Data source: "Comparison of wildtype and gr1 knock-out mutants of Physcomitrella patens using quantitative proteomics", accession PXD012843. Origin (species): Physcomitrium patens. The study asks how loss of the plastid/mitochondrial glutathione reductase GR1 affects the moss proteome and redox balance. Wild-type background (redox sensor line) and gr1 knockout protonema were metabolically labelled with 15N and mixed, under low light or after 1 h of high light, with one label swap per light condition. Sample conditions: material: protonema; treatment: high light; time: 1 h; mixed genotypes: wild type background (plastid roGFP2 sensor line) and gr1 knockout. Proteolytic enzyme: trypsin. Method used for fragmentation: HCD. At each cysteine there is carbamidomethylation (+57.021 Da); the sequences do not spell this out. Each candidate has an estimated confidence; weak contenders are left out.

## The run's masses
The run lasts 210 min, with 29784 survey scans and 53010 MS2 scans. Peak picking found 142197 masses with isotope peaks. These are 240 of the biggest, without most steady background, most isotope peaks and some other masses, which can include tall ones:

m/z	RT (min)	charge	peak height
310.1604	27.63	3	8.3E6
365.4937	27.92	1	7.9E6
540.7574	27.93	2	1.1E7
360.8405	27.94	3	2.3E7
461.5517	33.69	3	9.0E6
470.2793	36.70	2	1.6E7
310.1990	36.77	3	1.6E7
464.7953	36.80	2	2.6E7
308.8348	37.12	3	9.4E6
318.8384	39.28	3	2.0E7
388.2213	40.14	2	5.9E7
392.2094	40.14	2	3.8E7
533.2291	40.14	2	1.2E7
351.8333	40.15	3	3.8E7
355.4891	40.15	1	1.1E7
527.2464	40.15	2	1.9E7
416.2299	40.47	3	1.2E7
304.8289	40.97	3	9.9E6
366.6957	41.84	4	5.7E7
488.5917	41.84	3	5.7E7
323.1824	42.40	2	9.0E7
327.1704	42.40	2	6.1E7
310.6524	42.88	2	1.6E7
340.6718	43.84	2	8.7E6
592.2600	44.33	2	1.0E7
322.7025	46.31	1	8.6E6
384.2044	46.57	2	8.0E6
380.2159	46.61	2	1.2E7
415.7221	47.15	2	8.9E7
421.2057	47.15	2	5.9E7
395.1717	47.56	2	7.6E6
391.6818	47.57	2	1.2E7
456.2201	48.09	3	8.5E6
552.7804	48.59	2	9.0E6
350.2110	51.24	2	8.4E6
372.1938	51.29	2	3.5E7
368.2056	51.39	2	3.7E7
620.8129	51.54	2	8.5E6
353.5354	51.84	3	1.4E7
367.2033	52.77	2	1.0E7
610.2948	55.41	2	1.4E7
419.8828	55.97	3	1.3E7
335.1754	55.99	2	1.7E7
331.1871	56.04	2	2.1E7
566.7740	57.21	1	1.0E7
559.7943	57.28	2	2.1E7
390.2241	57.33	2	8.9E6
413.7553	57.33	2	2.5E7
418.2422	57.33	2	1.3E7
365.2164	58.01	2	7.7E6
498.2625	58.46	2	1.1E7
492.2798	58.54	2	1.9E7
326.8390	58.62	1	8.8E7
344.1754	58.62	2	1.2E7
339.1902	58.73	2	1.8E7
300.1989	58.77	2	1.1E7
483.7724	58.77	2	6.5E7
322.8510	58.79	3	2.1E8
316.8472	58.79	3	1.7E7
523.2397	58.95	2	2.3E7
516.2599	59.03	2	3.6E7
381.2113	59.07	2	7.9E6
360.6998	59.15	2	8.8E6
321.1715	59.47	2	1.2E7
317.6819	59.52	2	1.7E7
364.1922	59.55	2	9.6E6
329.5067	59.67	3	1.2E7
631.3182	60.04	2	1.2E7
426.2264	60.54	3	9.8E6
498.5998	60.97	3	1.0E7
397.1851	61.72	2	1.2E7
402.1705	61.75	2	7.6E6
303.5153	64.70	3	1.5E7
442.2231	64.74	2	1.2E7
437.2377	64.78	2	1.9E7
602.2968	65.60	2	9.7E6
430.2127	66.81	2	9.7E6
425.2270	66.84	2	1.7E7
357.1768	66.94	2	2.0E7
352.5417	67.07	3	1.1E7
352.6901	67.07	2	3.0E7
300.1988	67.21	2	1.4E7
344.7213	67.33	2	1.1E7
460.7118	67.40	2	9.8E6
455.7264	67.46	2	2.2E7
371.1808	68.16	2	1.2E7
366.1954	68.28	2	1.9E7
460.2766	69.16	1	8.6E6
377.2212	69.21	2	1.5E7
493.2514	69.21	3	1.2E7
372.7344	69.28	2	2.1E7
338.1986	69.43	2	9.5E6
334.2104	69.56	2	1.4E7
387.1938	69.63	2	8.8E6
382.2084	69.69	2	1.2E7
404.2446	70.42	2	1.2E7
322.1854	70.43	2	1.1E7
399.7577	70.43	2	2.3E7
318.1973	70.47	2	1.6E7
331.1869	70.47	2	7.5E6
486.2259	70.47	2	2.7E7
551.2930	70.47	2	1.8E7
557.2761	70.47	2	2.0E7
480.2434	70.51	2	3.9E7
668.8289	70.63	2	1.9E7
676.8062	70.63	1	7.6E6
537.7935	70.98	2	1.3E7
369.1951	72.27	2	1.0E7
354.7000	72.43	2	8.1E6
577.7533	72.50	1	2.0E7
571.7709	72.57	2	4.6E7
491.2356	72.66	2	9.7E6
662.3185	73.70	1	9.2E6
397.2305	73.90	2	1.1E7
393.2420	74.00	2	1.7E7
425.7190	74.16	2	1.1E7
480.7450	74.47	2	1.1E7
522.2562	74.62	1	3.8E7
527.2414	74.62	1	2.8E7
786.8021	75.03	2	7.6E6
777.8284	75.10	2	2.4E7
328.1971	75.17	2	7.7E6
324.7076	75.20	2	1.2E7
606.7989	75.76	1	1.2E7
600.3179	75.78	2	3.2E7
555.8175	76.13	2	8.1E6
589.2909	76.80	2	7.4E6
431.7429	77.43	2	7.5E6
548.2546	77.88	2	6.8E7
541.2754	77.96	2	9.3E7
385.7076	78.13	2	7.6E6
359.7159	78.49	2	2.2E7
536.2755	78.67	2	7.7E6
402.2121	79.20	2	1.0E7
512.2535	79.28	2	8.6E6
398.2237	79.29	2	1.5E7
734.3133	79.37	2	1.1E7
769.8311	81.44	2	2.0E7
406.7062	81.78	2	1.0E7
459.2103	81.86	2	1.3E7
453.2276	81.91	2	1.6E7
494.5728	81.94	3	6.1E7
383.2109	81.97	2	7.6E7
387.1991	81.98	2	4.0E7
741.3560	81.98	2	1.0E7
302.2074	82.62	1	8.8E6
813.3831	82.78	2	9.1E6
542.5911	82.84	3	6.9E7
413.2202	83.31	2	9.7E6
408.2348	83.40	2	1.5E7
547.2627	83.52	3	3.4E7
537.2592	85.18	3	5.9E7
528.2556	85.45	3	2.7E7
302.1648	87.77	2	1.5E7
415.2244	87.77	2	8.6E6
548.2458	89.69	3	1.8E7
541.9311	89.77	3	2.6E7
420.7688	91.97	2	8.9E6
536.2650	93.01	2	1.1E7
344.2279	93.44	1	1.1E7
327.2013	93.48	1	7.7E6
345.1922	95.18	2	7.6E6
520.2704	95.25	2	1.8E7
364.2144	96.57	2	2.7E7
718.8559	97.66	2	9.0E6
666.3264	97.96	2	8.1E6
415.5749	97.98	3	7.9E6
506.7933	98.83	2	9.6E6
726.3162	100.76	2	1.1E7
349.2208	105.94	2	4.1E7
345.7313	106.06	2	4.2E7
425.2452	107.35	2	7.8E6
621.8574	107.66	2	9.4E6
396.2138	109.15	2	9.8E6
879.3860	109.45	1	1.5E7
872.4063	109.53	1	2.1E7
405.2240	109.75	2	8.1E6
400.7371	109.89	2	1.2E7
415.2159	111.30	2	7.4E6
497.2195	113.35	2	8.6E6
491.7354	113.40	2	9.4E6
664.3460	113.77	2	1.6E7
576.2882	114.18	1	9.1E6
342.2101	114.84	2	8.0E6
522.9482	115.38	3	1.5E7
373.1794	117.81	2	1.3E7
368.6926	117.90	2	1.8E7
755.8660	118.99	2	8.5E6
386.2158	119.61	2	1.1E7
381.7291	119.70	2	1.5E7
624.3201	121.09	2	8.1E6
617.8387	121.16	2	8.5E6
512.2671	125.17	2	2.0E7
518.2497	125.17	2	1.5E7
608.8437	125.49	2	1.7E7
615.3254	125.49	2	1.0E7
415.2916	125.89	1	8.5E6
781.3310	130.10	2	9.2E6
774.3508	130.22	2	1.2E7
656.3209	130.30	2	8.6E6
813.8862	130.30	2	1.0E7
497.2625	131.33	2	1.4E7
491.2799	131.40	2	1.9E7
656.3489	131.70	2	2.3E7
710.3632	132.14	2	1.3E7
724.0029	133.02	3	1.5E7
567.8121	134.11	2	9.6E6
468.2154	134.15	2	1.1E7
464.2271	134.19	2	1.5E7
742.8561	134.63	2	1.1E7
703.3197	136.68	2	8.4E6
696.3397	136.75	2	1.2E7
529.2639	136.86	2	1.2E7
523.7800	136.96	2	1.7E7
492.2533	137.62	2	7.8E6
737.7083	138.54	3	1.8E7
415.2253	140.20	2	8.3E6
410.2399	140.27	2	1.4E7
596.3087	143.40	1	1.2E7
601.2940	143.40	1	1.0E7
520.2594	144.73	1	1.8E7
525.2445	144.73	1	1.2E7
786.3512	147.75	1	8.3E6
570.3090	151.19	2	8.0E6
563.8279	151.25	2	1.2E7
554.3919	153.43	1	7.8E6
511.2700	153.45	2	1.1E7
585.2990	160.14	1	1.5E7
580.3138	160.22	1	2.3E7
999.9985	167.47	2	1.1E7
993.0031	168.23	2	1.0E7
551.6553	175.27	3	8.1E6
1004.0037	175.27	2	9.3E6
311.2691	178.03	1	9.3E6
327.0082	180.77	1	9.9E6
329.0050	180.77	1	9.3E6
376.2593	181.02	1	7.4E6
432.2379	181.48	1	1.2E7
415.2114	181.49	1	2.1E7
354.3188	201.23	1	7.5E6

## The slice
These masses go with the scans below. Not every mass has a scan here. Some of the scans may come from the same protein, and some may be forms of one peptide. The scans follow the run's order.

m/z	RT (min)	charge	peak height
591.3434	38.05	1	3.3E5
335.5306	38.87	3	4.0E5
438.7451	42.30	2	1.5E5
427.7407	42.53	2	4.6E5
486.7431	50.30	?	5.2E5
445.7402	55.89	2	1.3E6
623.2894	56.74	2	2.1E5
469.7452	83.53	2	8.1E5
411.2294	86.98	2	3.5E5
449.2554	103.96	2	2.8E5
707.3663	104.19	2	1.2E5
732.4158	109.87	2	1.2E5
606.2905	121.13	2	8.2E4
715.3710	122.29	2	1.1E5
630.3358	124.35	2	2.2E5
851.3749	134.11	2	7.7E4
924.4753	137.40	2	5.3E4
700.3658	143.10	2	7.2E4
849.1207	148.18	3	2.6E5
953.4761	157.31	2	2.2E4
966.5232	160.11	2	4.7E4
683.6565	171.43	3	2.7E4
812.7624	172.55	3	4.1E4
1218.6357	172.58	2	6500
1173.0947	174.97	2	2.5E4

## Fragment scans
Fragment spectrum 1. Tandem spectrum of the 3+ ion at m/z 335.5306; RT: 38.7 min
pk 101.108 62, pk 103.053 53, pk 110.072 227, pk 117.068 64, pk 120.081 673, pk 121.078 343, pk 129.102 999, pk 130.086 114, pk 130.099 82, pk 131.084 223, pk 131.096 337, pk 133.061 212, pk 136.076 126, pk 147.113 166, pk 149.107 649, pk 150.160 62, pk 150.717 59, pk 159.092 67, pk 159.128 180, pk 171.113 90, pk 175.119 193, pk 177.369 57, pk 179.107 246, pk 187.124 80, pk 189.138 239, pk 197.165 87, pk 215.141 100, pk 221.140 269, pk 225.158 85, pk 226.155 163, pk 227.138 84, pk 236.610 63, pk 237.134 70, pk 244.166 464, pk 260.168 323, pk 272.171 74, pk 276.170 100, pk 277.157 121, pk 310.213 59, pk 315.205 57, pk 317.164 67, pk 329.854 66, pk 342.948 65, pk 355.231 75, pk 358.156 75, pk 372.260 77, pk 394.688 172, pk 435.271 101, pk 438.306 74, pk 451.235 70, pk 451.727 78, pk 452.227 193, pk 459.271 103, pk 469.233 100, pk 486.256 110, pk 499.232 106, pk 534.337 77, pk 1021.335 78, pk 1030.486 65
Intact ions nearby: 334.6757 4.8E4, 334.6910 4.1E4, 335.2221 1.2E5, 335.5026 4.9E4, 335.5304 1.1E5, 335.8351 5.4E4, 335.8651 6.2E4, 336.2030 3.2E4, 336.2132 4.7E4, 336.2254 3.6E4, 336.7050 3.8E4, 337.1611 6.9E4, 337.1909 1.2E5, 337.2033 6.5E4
Proposed peptides: {"KLEDFKPK": "firm, 98%"}
Marked peaks:
ion	m/z
y1-18	129.102
imm F	120.081
y2	244.166
y4^2	260.168
y1	147.113
y2-18	226.155
y1-17	130.086
b4	486.256
b4-17	469.233
b2-17	225.158
y2-17	227.138
y3	372.260
y3-17	355.231
b5^2	317.164
precursor-17^3	329.854
a1	101.108

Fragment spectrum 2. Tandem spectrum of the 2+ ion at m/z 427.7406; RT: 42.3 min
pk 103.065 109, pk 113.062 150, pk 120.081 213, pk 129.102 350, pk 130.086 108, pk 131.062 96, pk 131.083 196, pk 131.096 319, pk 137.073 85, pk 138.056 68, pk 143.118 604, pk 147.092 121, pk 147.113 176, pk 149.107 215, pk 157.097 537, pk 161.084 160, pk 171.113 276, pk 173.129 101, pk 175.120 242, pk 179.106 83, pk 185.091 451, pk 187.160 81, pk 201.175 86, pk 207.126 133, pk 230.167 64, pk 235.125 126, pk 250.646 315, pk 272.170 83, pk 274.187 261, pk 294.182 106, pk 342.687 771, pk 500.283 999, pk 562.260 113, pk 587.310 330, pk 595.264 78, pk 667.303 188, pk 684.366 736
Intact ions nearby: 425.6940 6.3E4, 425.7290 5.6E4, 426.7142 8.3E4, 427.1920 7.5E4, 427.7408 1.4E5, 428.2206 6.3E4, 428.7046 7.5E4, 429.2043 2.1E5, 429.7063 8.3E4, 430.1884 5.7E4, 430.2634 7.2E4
Proposed peptides: not identified

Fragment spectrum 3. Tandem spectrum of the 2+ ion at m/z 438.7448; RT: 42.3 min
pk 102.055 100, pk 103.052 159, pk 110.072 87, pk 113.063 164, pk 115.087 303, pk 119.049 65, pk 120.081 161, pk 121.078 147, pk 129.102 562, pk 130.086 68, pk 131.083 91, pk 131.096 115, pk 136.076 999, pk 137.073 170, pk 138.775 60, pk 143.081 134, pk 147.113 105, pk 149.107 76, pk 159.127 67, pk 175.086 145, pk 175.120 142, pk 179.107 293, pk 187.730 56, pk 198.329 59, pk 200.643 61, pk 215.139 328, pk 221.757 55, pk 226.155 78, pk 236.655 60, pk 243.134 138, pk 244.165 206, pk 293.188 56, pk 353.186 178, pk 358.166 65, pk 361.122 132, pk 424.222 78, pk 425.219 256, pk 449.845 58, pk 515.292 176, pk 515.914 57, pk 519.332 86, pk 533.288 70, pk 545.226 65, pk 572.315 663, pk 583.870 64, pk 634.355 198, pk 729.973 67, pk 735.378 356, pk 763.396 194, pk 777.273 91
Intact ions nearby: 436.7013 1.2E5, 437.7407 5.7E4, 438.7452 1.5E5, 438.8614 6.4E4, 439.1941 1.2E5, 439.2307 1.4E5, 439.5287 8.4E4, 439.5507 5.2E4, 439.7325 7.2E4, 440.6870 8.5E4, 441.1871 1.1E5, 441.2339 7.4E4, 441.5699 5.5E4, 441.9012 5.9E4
Proposed peptides: {"LEDFKPK": "good, 90%"}
Marked peaks:
ion	m/z
y1-18	129.102
a2	215.139
y2	244.165
y5	634.355
y6	763.396
imm F	120.081
b2	243.134
y1	147.113
imm E	102.055
y4	519.332
y2-18	226.155
y1-17	130.086

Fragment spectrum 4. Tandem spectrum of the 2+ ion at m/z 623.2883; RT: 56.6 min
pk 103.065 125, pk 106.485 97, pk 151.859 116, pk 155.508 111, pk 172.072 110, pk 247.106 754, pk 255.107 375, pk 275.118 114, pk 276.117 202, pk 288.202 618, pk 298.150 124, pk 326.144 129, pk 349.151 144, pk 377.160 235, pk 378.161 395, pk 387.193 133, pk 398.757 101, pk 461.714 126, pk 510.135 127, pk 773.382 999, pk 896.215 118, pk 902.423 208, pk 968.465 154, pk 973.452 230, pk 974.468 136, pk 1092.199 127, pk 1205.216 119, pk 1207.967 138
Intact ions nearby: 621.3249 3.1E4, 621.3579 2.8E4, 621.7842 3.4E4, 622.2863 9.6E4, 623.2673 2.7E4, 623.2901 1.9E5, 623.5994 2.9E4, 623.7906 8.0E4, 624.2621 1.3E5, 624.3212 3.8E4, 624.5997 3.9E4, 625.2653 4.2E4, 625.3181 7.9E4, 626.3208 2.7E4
Proposed peptides: {"GNTAEPSDADLR": "good, 90%"}
Marked peaks:
ion	m/z
y7	773.382
y2	288.202
b3-18	255.107
y9	973.452
y8	902.423
y7^2	387.193
b4-18	326.144
b2	172.072

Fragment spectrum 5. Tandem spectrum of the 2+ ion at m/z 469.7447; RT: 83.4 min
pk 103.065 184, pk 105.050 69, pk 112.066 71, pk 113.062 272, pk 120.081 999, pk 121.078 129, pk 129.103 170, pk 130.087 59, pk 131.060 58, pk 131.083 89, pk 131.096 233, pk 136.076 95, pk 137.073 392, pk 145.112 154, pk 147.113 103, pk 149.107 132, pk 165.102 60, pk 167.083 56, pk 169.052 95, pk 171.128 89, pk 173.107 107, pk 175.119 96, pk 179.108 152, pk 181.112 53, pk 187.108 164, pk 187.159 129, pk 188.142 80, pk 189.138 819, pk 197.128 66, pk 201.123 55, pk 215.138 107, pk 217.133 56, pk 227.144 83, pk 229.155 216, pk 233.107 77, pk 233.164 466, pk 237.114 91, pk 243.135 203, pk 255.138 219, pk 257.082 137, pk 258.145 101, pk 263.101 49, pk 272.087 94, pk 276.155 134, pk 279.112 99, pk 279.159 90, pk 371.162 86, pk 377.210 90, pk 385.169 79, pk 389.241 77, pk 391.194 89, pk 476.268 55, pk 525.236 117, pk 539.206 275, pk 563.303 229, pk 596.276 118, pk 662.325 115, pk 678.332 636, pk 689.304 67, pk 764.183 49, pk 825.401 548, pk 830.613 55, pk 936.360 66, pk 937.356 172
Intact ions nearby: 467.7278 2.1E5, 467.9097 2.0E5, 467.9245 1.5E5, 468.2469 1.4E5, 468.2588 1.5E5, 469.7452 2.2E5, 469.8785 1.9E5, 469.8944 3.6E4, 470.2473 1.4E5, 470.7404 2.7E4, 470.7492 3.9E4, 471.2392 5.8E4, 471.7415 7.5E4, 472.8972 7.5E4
Proposed peptides: {"IFDSSLEK": "firm, 99%"}
Marked peaks:
ion	m/z
imm F	120.081
y6	678.332
y7	825.401
a2	233.164
y5	563.303
y1-18	129.103
y2	276.155
y1	147.113
y2-18	258.145
y3	389.241
y1-17	130.087
y4	476.268

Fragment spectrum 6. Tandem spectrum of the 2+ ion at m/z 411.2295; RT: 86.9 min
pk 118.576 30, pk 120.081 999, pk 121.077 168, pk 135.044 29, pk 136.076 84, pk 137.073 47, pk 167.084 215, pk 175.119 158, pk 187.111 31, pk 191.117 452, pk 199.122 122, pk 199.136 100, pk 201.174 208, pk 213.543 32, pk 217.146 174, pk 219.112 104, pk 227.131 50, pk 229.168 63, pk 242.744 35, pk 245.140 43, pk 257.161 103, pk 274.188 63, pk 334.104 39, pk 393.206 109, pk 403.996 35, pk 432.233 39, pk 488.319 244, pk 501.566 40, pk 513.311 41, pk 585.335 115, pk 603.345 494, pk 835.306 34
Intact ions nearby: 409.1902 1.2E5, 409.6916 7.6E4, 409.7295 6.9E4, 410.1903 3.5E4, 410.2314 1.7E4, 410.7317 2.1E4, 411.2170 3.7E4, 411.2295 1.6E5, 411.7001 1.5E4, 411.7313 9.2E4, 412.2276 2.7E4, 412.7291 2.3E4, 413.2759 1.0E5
Proposed peptides: {"AFDTIVR": "good, 90%"}
Marked peaks:
ion	m/z
imm F	120.081
y5	603.345
a2	191.117
y4	488.319
y1	175.119
y5-18	585.335
b2	219.112
y2-17	257.161
y2	274.188

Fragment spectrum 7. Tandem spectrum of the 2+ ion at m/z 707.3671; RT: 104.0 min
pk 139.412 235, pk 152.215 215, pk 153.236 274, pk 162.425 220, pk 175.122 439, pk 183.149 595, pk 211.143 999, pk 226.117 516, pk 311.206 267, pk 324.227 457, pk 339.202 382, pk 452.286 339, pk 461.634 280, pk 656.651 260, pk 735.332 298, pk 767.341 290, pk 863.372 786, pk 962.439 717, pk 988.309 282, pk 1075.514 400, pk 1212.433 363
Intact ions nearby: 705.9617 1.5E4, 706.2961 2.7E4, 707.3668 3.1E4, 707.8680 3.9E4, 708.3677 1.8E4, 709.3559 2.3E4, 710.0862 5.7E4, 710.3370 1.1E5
Proposed peptides: {"GAPLLVEGATDGDAK": "good, 90%"}
Marked peaks:
ion	m/z
y9	863.372
y10	962.439
b3	226.117
int PLL	324.227
y11	1075.514
b4	339.202
b5	452.286
a4	311.206

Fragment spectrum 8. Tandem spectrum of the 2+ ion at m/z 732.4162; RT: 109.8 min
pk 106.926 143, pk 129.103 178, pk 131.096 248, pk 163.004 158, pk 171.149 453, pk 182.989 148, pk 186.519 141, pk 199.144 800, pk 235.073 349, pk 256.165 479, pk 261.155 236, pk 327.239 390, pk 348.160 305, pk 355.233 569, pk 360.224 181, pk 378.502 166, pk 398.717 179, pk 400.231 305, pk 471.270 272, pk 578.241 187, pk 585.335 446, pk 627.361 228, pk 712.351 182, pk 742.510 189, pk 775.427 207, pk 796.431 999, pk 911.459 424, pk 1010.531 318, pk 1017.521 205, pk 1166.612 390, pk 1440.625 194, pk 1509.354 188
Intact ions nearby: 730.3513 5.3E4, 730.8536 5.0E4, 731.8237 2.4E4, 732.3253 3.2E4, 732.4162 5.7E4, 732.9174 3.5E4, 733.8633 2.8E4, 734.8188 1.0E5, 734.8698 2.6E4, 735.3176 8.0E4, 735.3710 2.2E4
Proposed peptides: {"VVVGVVDPNPQVGGK": "firm, 99%"}
Marked peaks:
ion	m/z
y8	796.431
b2	199.144
b4	355.233
int VVG	256.165
a2	171.149
y6	585.335
y9	911.459
y12	1166.612
a4	327.239
y10	1010.531
y3	261.155
y4	360.224
y8^2	398.717
y1-18	129.103

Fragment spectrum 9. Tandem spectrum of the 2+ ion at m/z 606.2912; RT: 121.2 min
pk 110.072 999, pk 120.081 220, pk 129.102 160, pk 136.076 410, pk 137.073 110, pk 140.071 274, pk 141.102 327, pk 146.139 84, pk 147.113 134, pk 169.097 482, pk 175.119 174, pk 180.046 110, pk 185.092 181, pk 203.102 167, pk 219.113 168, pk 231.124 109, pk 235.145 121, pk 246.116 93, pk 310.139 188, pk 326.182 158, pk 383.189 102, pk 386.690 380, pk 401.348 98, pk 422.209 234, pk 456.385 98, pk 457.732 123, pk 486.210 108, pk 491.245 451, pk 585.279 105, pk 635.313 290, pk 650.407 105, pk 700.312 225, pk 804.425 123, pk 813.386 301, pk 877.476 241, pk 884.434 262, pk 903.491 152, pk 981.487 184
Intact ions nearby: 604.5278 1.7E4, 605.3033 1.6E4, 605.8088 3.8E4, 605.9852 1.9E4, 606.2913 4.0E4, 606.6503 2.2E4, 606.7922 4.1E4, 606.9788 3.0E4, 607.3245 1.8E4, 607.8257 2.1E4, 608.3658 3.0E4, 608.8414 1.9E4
Proposed peptides: {"ETPAIDVCHGL": "firm, 99%"}
Marked peaks:
ion	m/z
imm H	110.072
y9^2	491.245
y7	813.386
y8	884.434
y6	700.312
b3-18	310.139
y9	981.487
a2	203.102
y3	326.182
y4	486.210
y5	585.279

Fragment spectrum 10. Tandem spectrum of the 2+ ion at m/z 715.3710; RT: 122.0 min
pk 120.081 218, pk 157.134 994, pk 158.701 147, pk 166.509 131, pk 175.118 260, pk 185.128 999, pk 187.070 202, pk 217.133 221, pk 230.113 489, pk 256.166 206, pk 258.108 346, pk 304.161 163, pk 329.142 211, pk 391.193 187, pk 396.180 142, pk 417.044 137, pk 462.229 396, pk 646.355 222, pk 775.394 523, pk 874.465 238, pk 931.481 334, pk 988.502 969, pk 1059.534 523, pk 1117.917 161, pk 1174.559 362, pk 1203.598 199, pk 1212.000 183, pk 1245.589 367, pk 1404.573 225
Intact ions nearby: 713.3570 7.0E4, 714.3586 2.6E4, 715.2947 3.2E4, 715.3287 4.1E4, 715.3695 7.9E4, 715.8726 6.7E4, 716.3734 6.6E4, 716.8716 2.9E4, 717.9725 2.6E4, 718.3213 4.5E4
Proposed peptides: {"AIADAGGVEALASER": "firm, 99%"}
Marked peaks:
ion	m/z
b2	185.128
a2	157.134
y10	988.502
y7	775.394
y11	1059.534
y4	462.229
y13	1245.589
y12	1174.559
int ADA	258.108
y9	931.481
y1	175.118
y8	874.465
y6	646.355
b3	256.166
int AD	187.070
y3	391.193
y2	304.161

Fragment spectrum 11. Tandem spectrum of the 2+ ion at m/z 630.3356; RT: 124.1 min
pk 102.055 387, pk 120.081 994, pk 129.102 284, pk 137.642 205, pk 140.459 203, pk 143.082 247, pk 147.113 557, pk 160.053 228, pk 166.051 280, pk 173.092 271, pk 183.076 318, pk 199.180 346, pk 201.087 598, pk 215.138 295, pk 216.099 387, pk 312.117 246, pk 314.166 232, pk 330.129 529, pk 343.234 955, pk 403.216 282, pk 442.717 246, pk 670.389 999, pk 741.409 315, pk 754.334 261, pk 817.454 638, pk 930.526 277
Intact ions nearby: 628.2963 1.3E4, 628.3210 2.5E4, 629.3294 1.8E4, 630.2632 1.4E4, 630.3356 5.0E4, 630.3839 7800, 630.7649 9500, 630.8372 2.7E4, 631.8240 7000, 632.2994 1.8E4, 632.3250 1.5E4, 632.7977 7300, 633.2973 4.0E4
Proposed peptides: {"EAELFGGNVPVK": "firm, 99%"}
Marked peaks:
ion	m/z
y7	670.389
imm F	120.081
y3	343.234
y8	817.454
b2	201.087
y1	147.113
b3	330.129
a1	102.055
b2-18	183.076
y1-18	129.102
a2	173.092
b3-18	312.117

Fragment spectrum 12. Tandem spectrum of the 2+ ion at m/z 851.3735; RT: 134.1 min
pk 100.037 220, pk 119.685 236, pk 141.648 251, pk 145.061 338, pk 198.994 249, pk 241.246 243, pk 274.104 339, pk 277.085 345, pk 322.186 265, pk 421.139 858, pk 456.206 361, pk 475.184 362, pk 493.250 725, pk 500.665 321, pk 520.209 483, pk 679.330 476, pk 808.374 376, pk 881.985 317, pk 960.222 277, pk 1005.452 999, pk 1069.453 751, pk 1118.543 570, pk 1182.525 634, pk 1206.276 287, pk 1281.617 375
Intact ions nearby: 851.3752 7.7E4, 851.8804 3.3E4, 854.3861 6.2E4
Proposed peptides: {"SGEM(+15.99)VINM(+15.99)EWGNFR": "firm, 99%"}
Marked peaks:
ion	m/z
y8-64	1005.452
b4	421.139
y8	1069.453
y4	493.250
y9	1182.525
y9-64	1118.543
b5	520.209
y5	679.330
y6	808.374
y10	1281.617
b5-64	456.206
int EM(+15.99)	277.085
b3	274.104
b2	145.061
y2	322.186

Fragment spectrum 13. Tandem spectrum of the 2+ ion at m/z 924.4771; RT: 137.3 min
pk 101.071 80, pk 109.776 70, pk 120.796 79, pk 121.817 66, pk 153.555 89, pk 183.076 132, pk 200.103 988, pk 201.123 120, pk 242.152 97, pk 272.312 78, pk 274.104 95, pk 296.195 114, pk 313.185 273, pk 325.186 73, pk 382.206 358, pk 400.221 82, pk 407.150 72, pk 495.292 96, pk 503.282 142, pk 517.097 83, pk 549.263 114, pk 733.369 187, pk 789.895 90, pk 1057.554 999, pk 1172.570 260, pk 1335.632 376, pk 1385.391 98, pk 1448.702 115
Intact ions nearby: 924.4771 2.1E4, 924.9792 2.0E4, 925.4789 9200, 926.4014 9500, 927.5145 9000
Proposed peptides: {"AQLSIYDPQVTEDQIK": "firm, 99%"}
Marked peaks:
ion	m/z
y9	1057.554
b2	200.103
y11	1335.632
b4-18	382.206
b3	313.185
y10	1172.570
y6	733.369
y4	503.282
b2-17	183.076
int LS	201.123
y12	1448.702
b5-18	495.292
b4	400.221
imm Q	101.071
int PQV	325.186

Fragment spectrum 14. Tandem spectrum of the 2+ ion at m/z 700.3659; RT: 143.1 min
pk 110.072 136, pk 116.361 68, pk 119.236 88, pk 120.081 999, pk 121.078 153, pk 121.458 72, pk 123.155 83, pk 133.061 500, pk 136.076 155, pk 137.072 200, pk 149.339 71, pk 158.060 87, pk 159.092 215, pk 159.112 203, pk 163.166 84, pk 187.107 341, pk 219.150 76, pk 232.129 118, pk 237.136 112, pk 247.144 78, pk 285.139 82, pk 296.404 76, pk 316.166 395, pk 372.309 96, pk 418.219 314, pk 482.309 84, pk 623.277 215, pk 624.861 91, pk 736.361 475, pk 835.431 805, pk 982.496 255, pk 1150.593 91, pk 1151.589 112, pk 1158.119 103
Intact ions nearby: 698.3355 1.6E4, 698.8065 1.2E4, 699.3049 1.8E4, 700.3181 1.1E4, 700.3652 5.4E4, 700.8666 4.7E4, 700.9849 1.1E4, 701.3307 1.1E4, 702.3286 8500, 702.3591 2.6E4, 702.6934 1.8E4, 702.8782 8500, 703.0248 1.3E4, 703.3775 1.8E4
Proposed peptides: {"HVAEADIVFVSVN": "firm, 99%"}
Marked peaks:
ion	m/z
imm F	120.081
b8	835.431
y1	133.061
b7	736.361
int VS	187.107
b8^2	418.219
b9	982.496
b6	623.277
int VS-28	159.112
imm H	110.072
y2	232.129
b2	237.136
b11-18 13C	1151.589
b11-18	1150.593
int VF	247.144
int VF-28	219.150

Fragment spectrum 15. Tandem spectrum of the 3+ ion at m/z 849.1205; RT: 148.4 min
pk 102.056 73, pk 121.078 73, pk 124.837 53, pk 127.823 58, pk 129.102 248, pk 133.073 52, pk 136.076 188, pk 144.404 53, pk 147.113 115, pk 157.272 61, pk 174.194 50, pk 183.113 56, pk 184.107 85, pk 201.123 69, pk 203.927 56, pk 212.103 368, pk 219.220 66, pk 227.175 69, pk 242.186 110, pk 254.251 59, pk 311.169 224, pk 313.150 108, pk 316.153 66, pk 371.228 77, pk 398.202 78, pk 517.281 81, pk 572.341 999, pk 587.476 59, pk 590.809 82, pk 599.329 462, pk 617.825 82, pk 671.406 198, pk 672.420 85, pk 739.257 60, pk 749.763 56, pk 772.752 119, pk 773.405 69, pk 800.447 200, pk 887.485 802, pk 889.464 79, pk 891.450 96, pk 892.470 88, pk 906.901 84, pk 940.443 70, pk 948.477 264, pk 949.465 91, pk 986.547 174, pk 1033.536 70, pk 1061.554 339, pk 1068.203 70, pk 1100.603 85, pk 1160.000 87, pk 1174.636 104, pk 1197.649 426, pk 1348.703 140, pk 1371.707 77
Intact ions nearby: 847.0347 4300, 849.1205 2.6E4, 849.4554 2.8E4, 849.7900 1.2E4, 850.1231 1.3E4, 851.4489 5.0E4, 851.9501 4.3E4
Proposed peptides: {"LKEEYVEGILSSPNVSEVPSQLK": "firm, 99%"}
Marked peaks:
ion	m/z
y5	572.341
y8	887.485
y11^2	599.329
y11	1197.649
int PN	212.103
b9	1061.554
b8	948.477
y1-18	129.102
int PNV	311.169
y7	800.447
y6	671.406
imm Y	136.076
y9	986.547
b12	1348.703
y1	147.113
b2	242.186
int PSQ	313.150
b10	1174.636
b7	891.450
y17^2	892.470
int PN-28	184.107
y10	1100.603
y11-17^2	590.809
int SPNV	398.202
b3	371.228
y13	1371.707
imm E	102.056
int IL	227.175
int LS	201.123
int VSE	316.153
int LS-18	183.113

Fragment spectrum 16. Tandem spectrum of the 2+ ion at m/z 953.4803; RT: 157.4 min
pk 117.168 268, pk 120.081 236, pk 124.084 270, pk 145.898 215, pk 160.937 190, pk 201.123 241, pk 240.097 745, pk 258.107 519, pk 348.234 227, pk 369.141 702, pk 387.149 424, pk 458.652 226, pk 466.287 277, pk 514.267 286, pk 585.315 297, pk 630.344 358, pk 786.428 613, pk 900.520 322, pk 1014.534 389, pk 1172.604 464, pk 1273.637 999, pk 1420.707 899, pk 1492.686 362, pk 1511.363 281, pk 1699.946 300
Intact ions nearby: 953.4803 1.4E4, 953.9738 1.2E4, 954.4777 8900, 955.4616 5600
Proposed peptides: {"EQEVFTSADLGVRPGGPF": "good, 90%"}
Marked peaks:
ion	m/z
y13	1273.637
y14	1420.707
b2-18	240.097
b3-18	369.141
y8	786.428
b2	258.107
y12	1172.604
b3	387.149
y10	1014.534
y6	630.344
imm F	120.081

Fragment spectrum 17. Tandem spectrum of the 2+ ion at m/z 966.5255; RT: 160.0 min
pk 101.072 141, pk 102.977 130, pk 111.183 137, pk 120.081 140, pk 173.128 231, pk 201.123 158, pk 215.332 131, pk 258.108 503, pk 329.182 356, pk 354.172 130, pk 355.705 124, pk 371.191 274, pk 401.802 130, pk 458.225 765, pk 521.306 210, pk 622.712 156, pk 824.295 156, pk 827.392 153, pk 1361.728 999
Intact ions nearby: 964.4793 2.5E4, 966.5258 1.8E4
Proposed peptides: {"SIQEIPTLETGEIVFQK": "good, 90%"}
Marked peaks:
ion	m/z
y12	1361.728
b4	458.225
int QE	258.108
b3	329.182
int IQE	371.191
a2	173.128
y4	521.306
b2	201.123
imm Q	101.072
imm F	120.081

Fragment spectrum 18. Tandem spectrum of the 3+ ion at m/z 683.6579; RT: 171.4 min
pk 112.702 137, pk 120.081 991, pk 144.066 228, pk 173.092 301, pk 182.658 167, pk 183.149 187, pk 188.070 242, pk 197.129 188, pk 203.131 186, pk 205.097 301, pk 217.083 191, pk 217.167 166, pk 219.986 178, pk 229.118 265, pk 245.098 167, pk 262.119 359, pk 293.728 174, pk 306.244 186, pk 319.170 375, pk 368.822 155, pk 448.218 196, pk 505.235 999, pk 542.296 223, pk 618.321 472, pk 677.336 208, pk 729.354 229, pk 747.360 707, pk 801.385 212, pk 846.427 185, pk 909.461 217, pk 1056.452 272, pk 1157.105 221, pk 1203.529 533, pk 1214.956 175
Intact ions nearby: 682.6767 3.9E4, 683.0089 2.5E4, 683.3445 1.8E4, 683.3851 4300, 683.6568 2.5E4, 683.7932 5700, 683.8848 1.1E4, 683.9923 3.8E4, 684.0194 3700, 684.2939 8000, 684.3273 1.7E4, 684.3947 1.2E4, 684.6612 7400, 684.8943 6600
Proposed peptides: {"DTPIHTFDEFVELGEGSR": "good, 90%"}
Marked peaks:
ion	m/z
y5	505.235
imm F	120.081
y7	747.360
b10	1203.529
y6	618.321
y3	319.170
b9	1056.452
int VE	229.118
y7-18	729.354
b14^2	801.385
y4	448.218
b2	217.083
y8	846.427

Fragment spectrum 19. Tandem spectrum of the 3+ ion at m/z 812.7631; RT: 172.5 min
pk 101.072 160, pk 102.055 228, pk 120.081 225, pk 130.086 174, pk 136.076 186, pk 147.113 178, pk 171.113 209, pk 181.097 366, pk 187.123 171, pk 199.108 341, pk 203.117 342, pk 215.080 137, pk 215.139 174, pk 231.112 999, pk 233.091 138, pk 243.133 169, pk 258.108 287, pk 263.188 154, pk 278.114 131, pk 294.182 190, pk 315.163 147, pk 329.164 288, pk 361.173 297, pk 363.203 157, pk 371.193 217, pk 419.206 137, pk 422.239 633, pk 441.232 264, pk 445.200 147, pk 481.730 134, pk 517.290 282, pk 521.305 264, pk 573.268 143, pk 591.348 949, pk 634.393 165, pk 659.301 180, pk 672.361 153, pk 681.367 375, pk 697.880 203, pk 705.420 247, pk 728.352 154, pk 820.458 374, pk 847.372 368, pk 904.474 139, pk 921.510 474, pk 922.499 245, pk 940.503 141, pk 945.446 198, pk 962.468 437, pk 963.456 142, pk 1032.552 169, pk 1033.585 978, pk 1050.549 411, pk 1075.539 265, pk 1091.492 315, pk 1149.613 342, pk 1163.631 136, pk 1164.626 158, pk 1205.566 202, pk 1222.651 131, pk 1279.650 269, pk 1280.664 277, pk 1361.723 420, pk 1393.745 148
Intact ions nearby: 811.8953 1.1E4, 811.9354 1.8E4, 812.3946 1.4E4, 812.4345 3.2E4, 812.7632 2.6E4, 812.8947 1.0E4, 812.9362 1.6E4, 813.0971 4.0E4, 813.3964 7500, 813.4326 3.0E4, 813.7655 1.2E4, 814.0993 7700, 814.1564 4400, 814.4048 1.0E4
Compared with scan 17, the neutral mass is about 504.23 Da heavier. Shared peaks include scan 17's y4 and y12. Moved by the same mass: scan 17's b4 to 962.468 (b9 here).
Proposed peptides: {"YGGINSIQEIPTLETGEIVFQK": "firm, 99%"}
Marked peaks:
ion	m/z
y3	422.239
y8	921.510
b9	962.468
y12	1361.723
y9	1050.549
y12^2	681.367
y7	820.458
b10	1075.539
int EIPT	441.232
y4	521.305
imm E	102.055
imm F	120.081
int IQE	371.193
imm Y	136.076
y1	147.113
y1-17	130.086
y5	634.393
imm Q	101.072
y10 13C	1164.626
y12-18^2	672.361
y8-17	904.474
y10	1163.631
b3	278.114

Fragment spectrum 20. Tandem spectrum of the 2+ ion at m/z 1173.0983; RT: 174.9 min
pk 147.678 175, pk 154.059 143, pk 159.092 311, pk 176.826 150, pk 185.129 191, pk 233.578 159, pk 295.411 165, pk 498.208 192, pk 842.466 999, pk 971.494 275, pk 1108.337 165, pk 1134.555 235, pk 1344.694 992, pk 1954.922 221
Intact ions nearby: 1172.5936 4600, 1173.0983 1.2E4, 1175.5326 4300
Proposed peptides: {"IAAWNSDELPIYEPGLDDVVK as its M+1 isotope": "good, 90%"}
Marked peaks:
ion	m/z
y8	842.466
y12	1344.694
imm W	159.092
y9	971.494
y10	1134.555
b2	185.129

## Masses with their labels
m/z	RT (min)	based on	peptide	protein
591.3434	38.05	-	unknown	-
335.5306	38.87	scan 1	KLEDFKPK	Cysteine proteinase inhibitor (A0A2K1JEF1)
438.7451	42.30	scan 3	LEDFKPK	Cysteine proteinase inhibitor (A0A2K1JEF1)
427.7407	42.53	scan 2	unknown	-
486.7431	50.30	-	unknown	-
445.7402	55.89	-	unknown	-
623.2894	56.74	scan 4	GNTAEPSDADLR	AMP-dependent synthetase/ligase domain-containing protein (A0A2K1IYW8)
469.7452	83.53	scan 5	IFDSSLEK	peptidylprolyl isomerase (A0A7I4FPX0)
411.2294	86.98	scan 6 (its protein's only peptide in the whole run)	AFDTIVR	peptidylprolyl isomerase (A0A2K1JIJ9) (rests on one peptide)
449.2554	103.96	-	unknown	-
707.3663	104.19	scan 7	GAPLLVEGATDGDAK	AMP-dependent synthetase/ligase domain-containing protein (A0A2K1IYW8)
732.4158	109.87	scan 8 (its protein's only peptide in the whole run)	VVVGVVDPNPQVGGK	Riboflavin biosynthesis protein PYRD, chloroplastic (A0A7I4EGV4) (rests on one peptide)
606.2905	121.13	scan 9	ETPAIDVCHGL	UDP-glucose 6-dehydrogenase (A9S5J4)
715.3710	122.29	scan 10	AIADAGGVEALASER	Plastid lipid-associated protein/fibrillin conserved domain-containing protein (A0A2K1JYZ8)
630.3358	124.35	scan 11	EAELFGGNVPVK	HXK1
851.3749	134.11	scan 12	SGEM(+15.99)VINM(+15.99)EWGNFR	HXK1
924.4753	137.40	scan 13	AQLSIYDPQVTEDQIK	UDP-glucose 6-dehydrogenase (A9S5J4)
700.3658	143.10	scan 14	HVAEADIVFVSVN	UDP-glucose 6-dehydrogenase (A9S5J4)
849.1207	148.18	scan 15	LKEEYVEGILSSPNVSEVPSQLK	Plastid lipid-associated protein/fibrillin conserved domain-containing protein (A0A2K1JYZ8)
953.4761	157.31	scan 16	EQEVFTSADLGVRPGGPF	Cysteine proteinase inhibitor (A0A2K1JEF1)
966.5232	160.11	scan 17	SIQEIPTLETGEIVFQK	Large ribosomal subunit protein bL31c (A0A7I4DJV1)
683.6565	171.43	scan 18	DTPIHTFDEFVELGEGSR	AMP-dependent synthetase/ligase domain-containing protein (A0A2K1IYW8)
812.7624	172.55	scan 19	YGGINSIQEIPTLETGEIVFQK	Large ribosomal subunit protein bL31c (A0A7I4DJV1)
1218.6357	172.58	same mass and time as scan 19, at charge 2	YGGINSIQEIPTLETGEIVFQK	Large ribosomal subunit protein bL31c (A0A7I4DJV1)
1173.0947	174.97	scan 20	IAAWNSDELPIYEPGLDDVVK as its M+1 isotope	a variant or close relative of UDP-glucose 6-dehydrogenase (A9S5J4)

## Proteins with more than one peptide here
- Scans 1, 3 and 16: 3 peptides of Cysteine proteinase inhibitor (LOC112292851, A0A2K1JEF1). These scans cover residues 86-111 of its 209 residues.
- Scans 4, 7 and 18: 3 peptides of AMP-dependent synthetase/ligase domain-containing protein (LOC112295703, A0A2K1IYW8). These scans cover residues 73-87, 238-255 and 656-667 of its 726 residues.
- Scans 9, 13, 14 and 20: 4 peptides of UDP-glucose 6-dehydrogenase (LOC112275958, A9S5J4) or of its close relatives.
- Scans 10 and 15: 2 peptides of Plastid lipid-associated protein/fibrillin conserved domain-containing protein (LOC112287534, A0A2K1JYZ8). These scans cover residues 102-116 and 222-244 of its 324 residues.
- Scans 11 and 12: 2 peptides of Phosphotransferase (HXK1, Q6X271). These scans cover residues 295-308 and 356-367 of its 513 residues.
- Scans 17 and 19: 2 peptides of Large ribosomal subunit protein bL31c (LOC112281585, A0A7I4DJV1). These scans cover residues 153-174 of its 188 residues.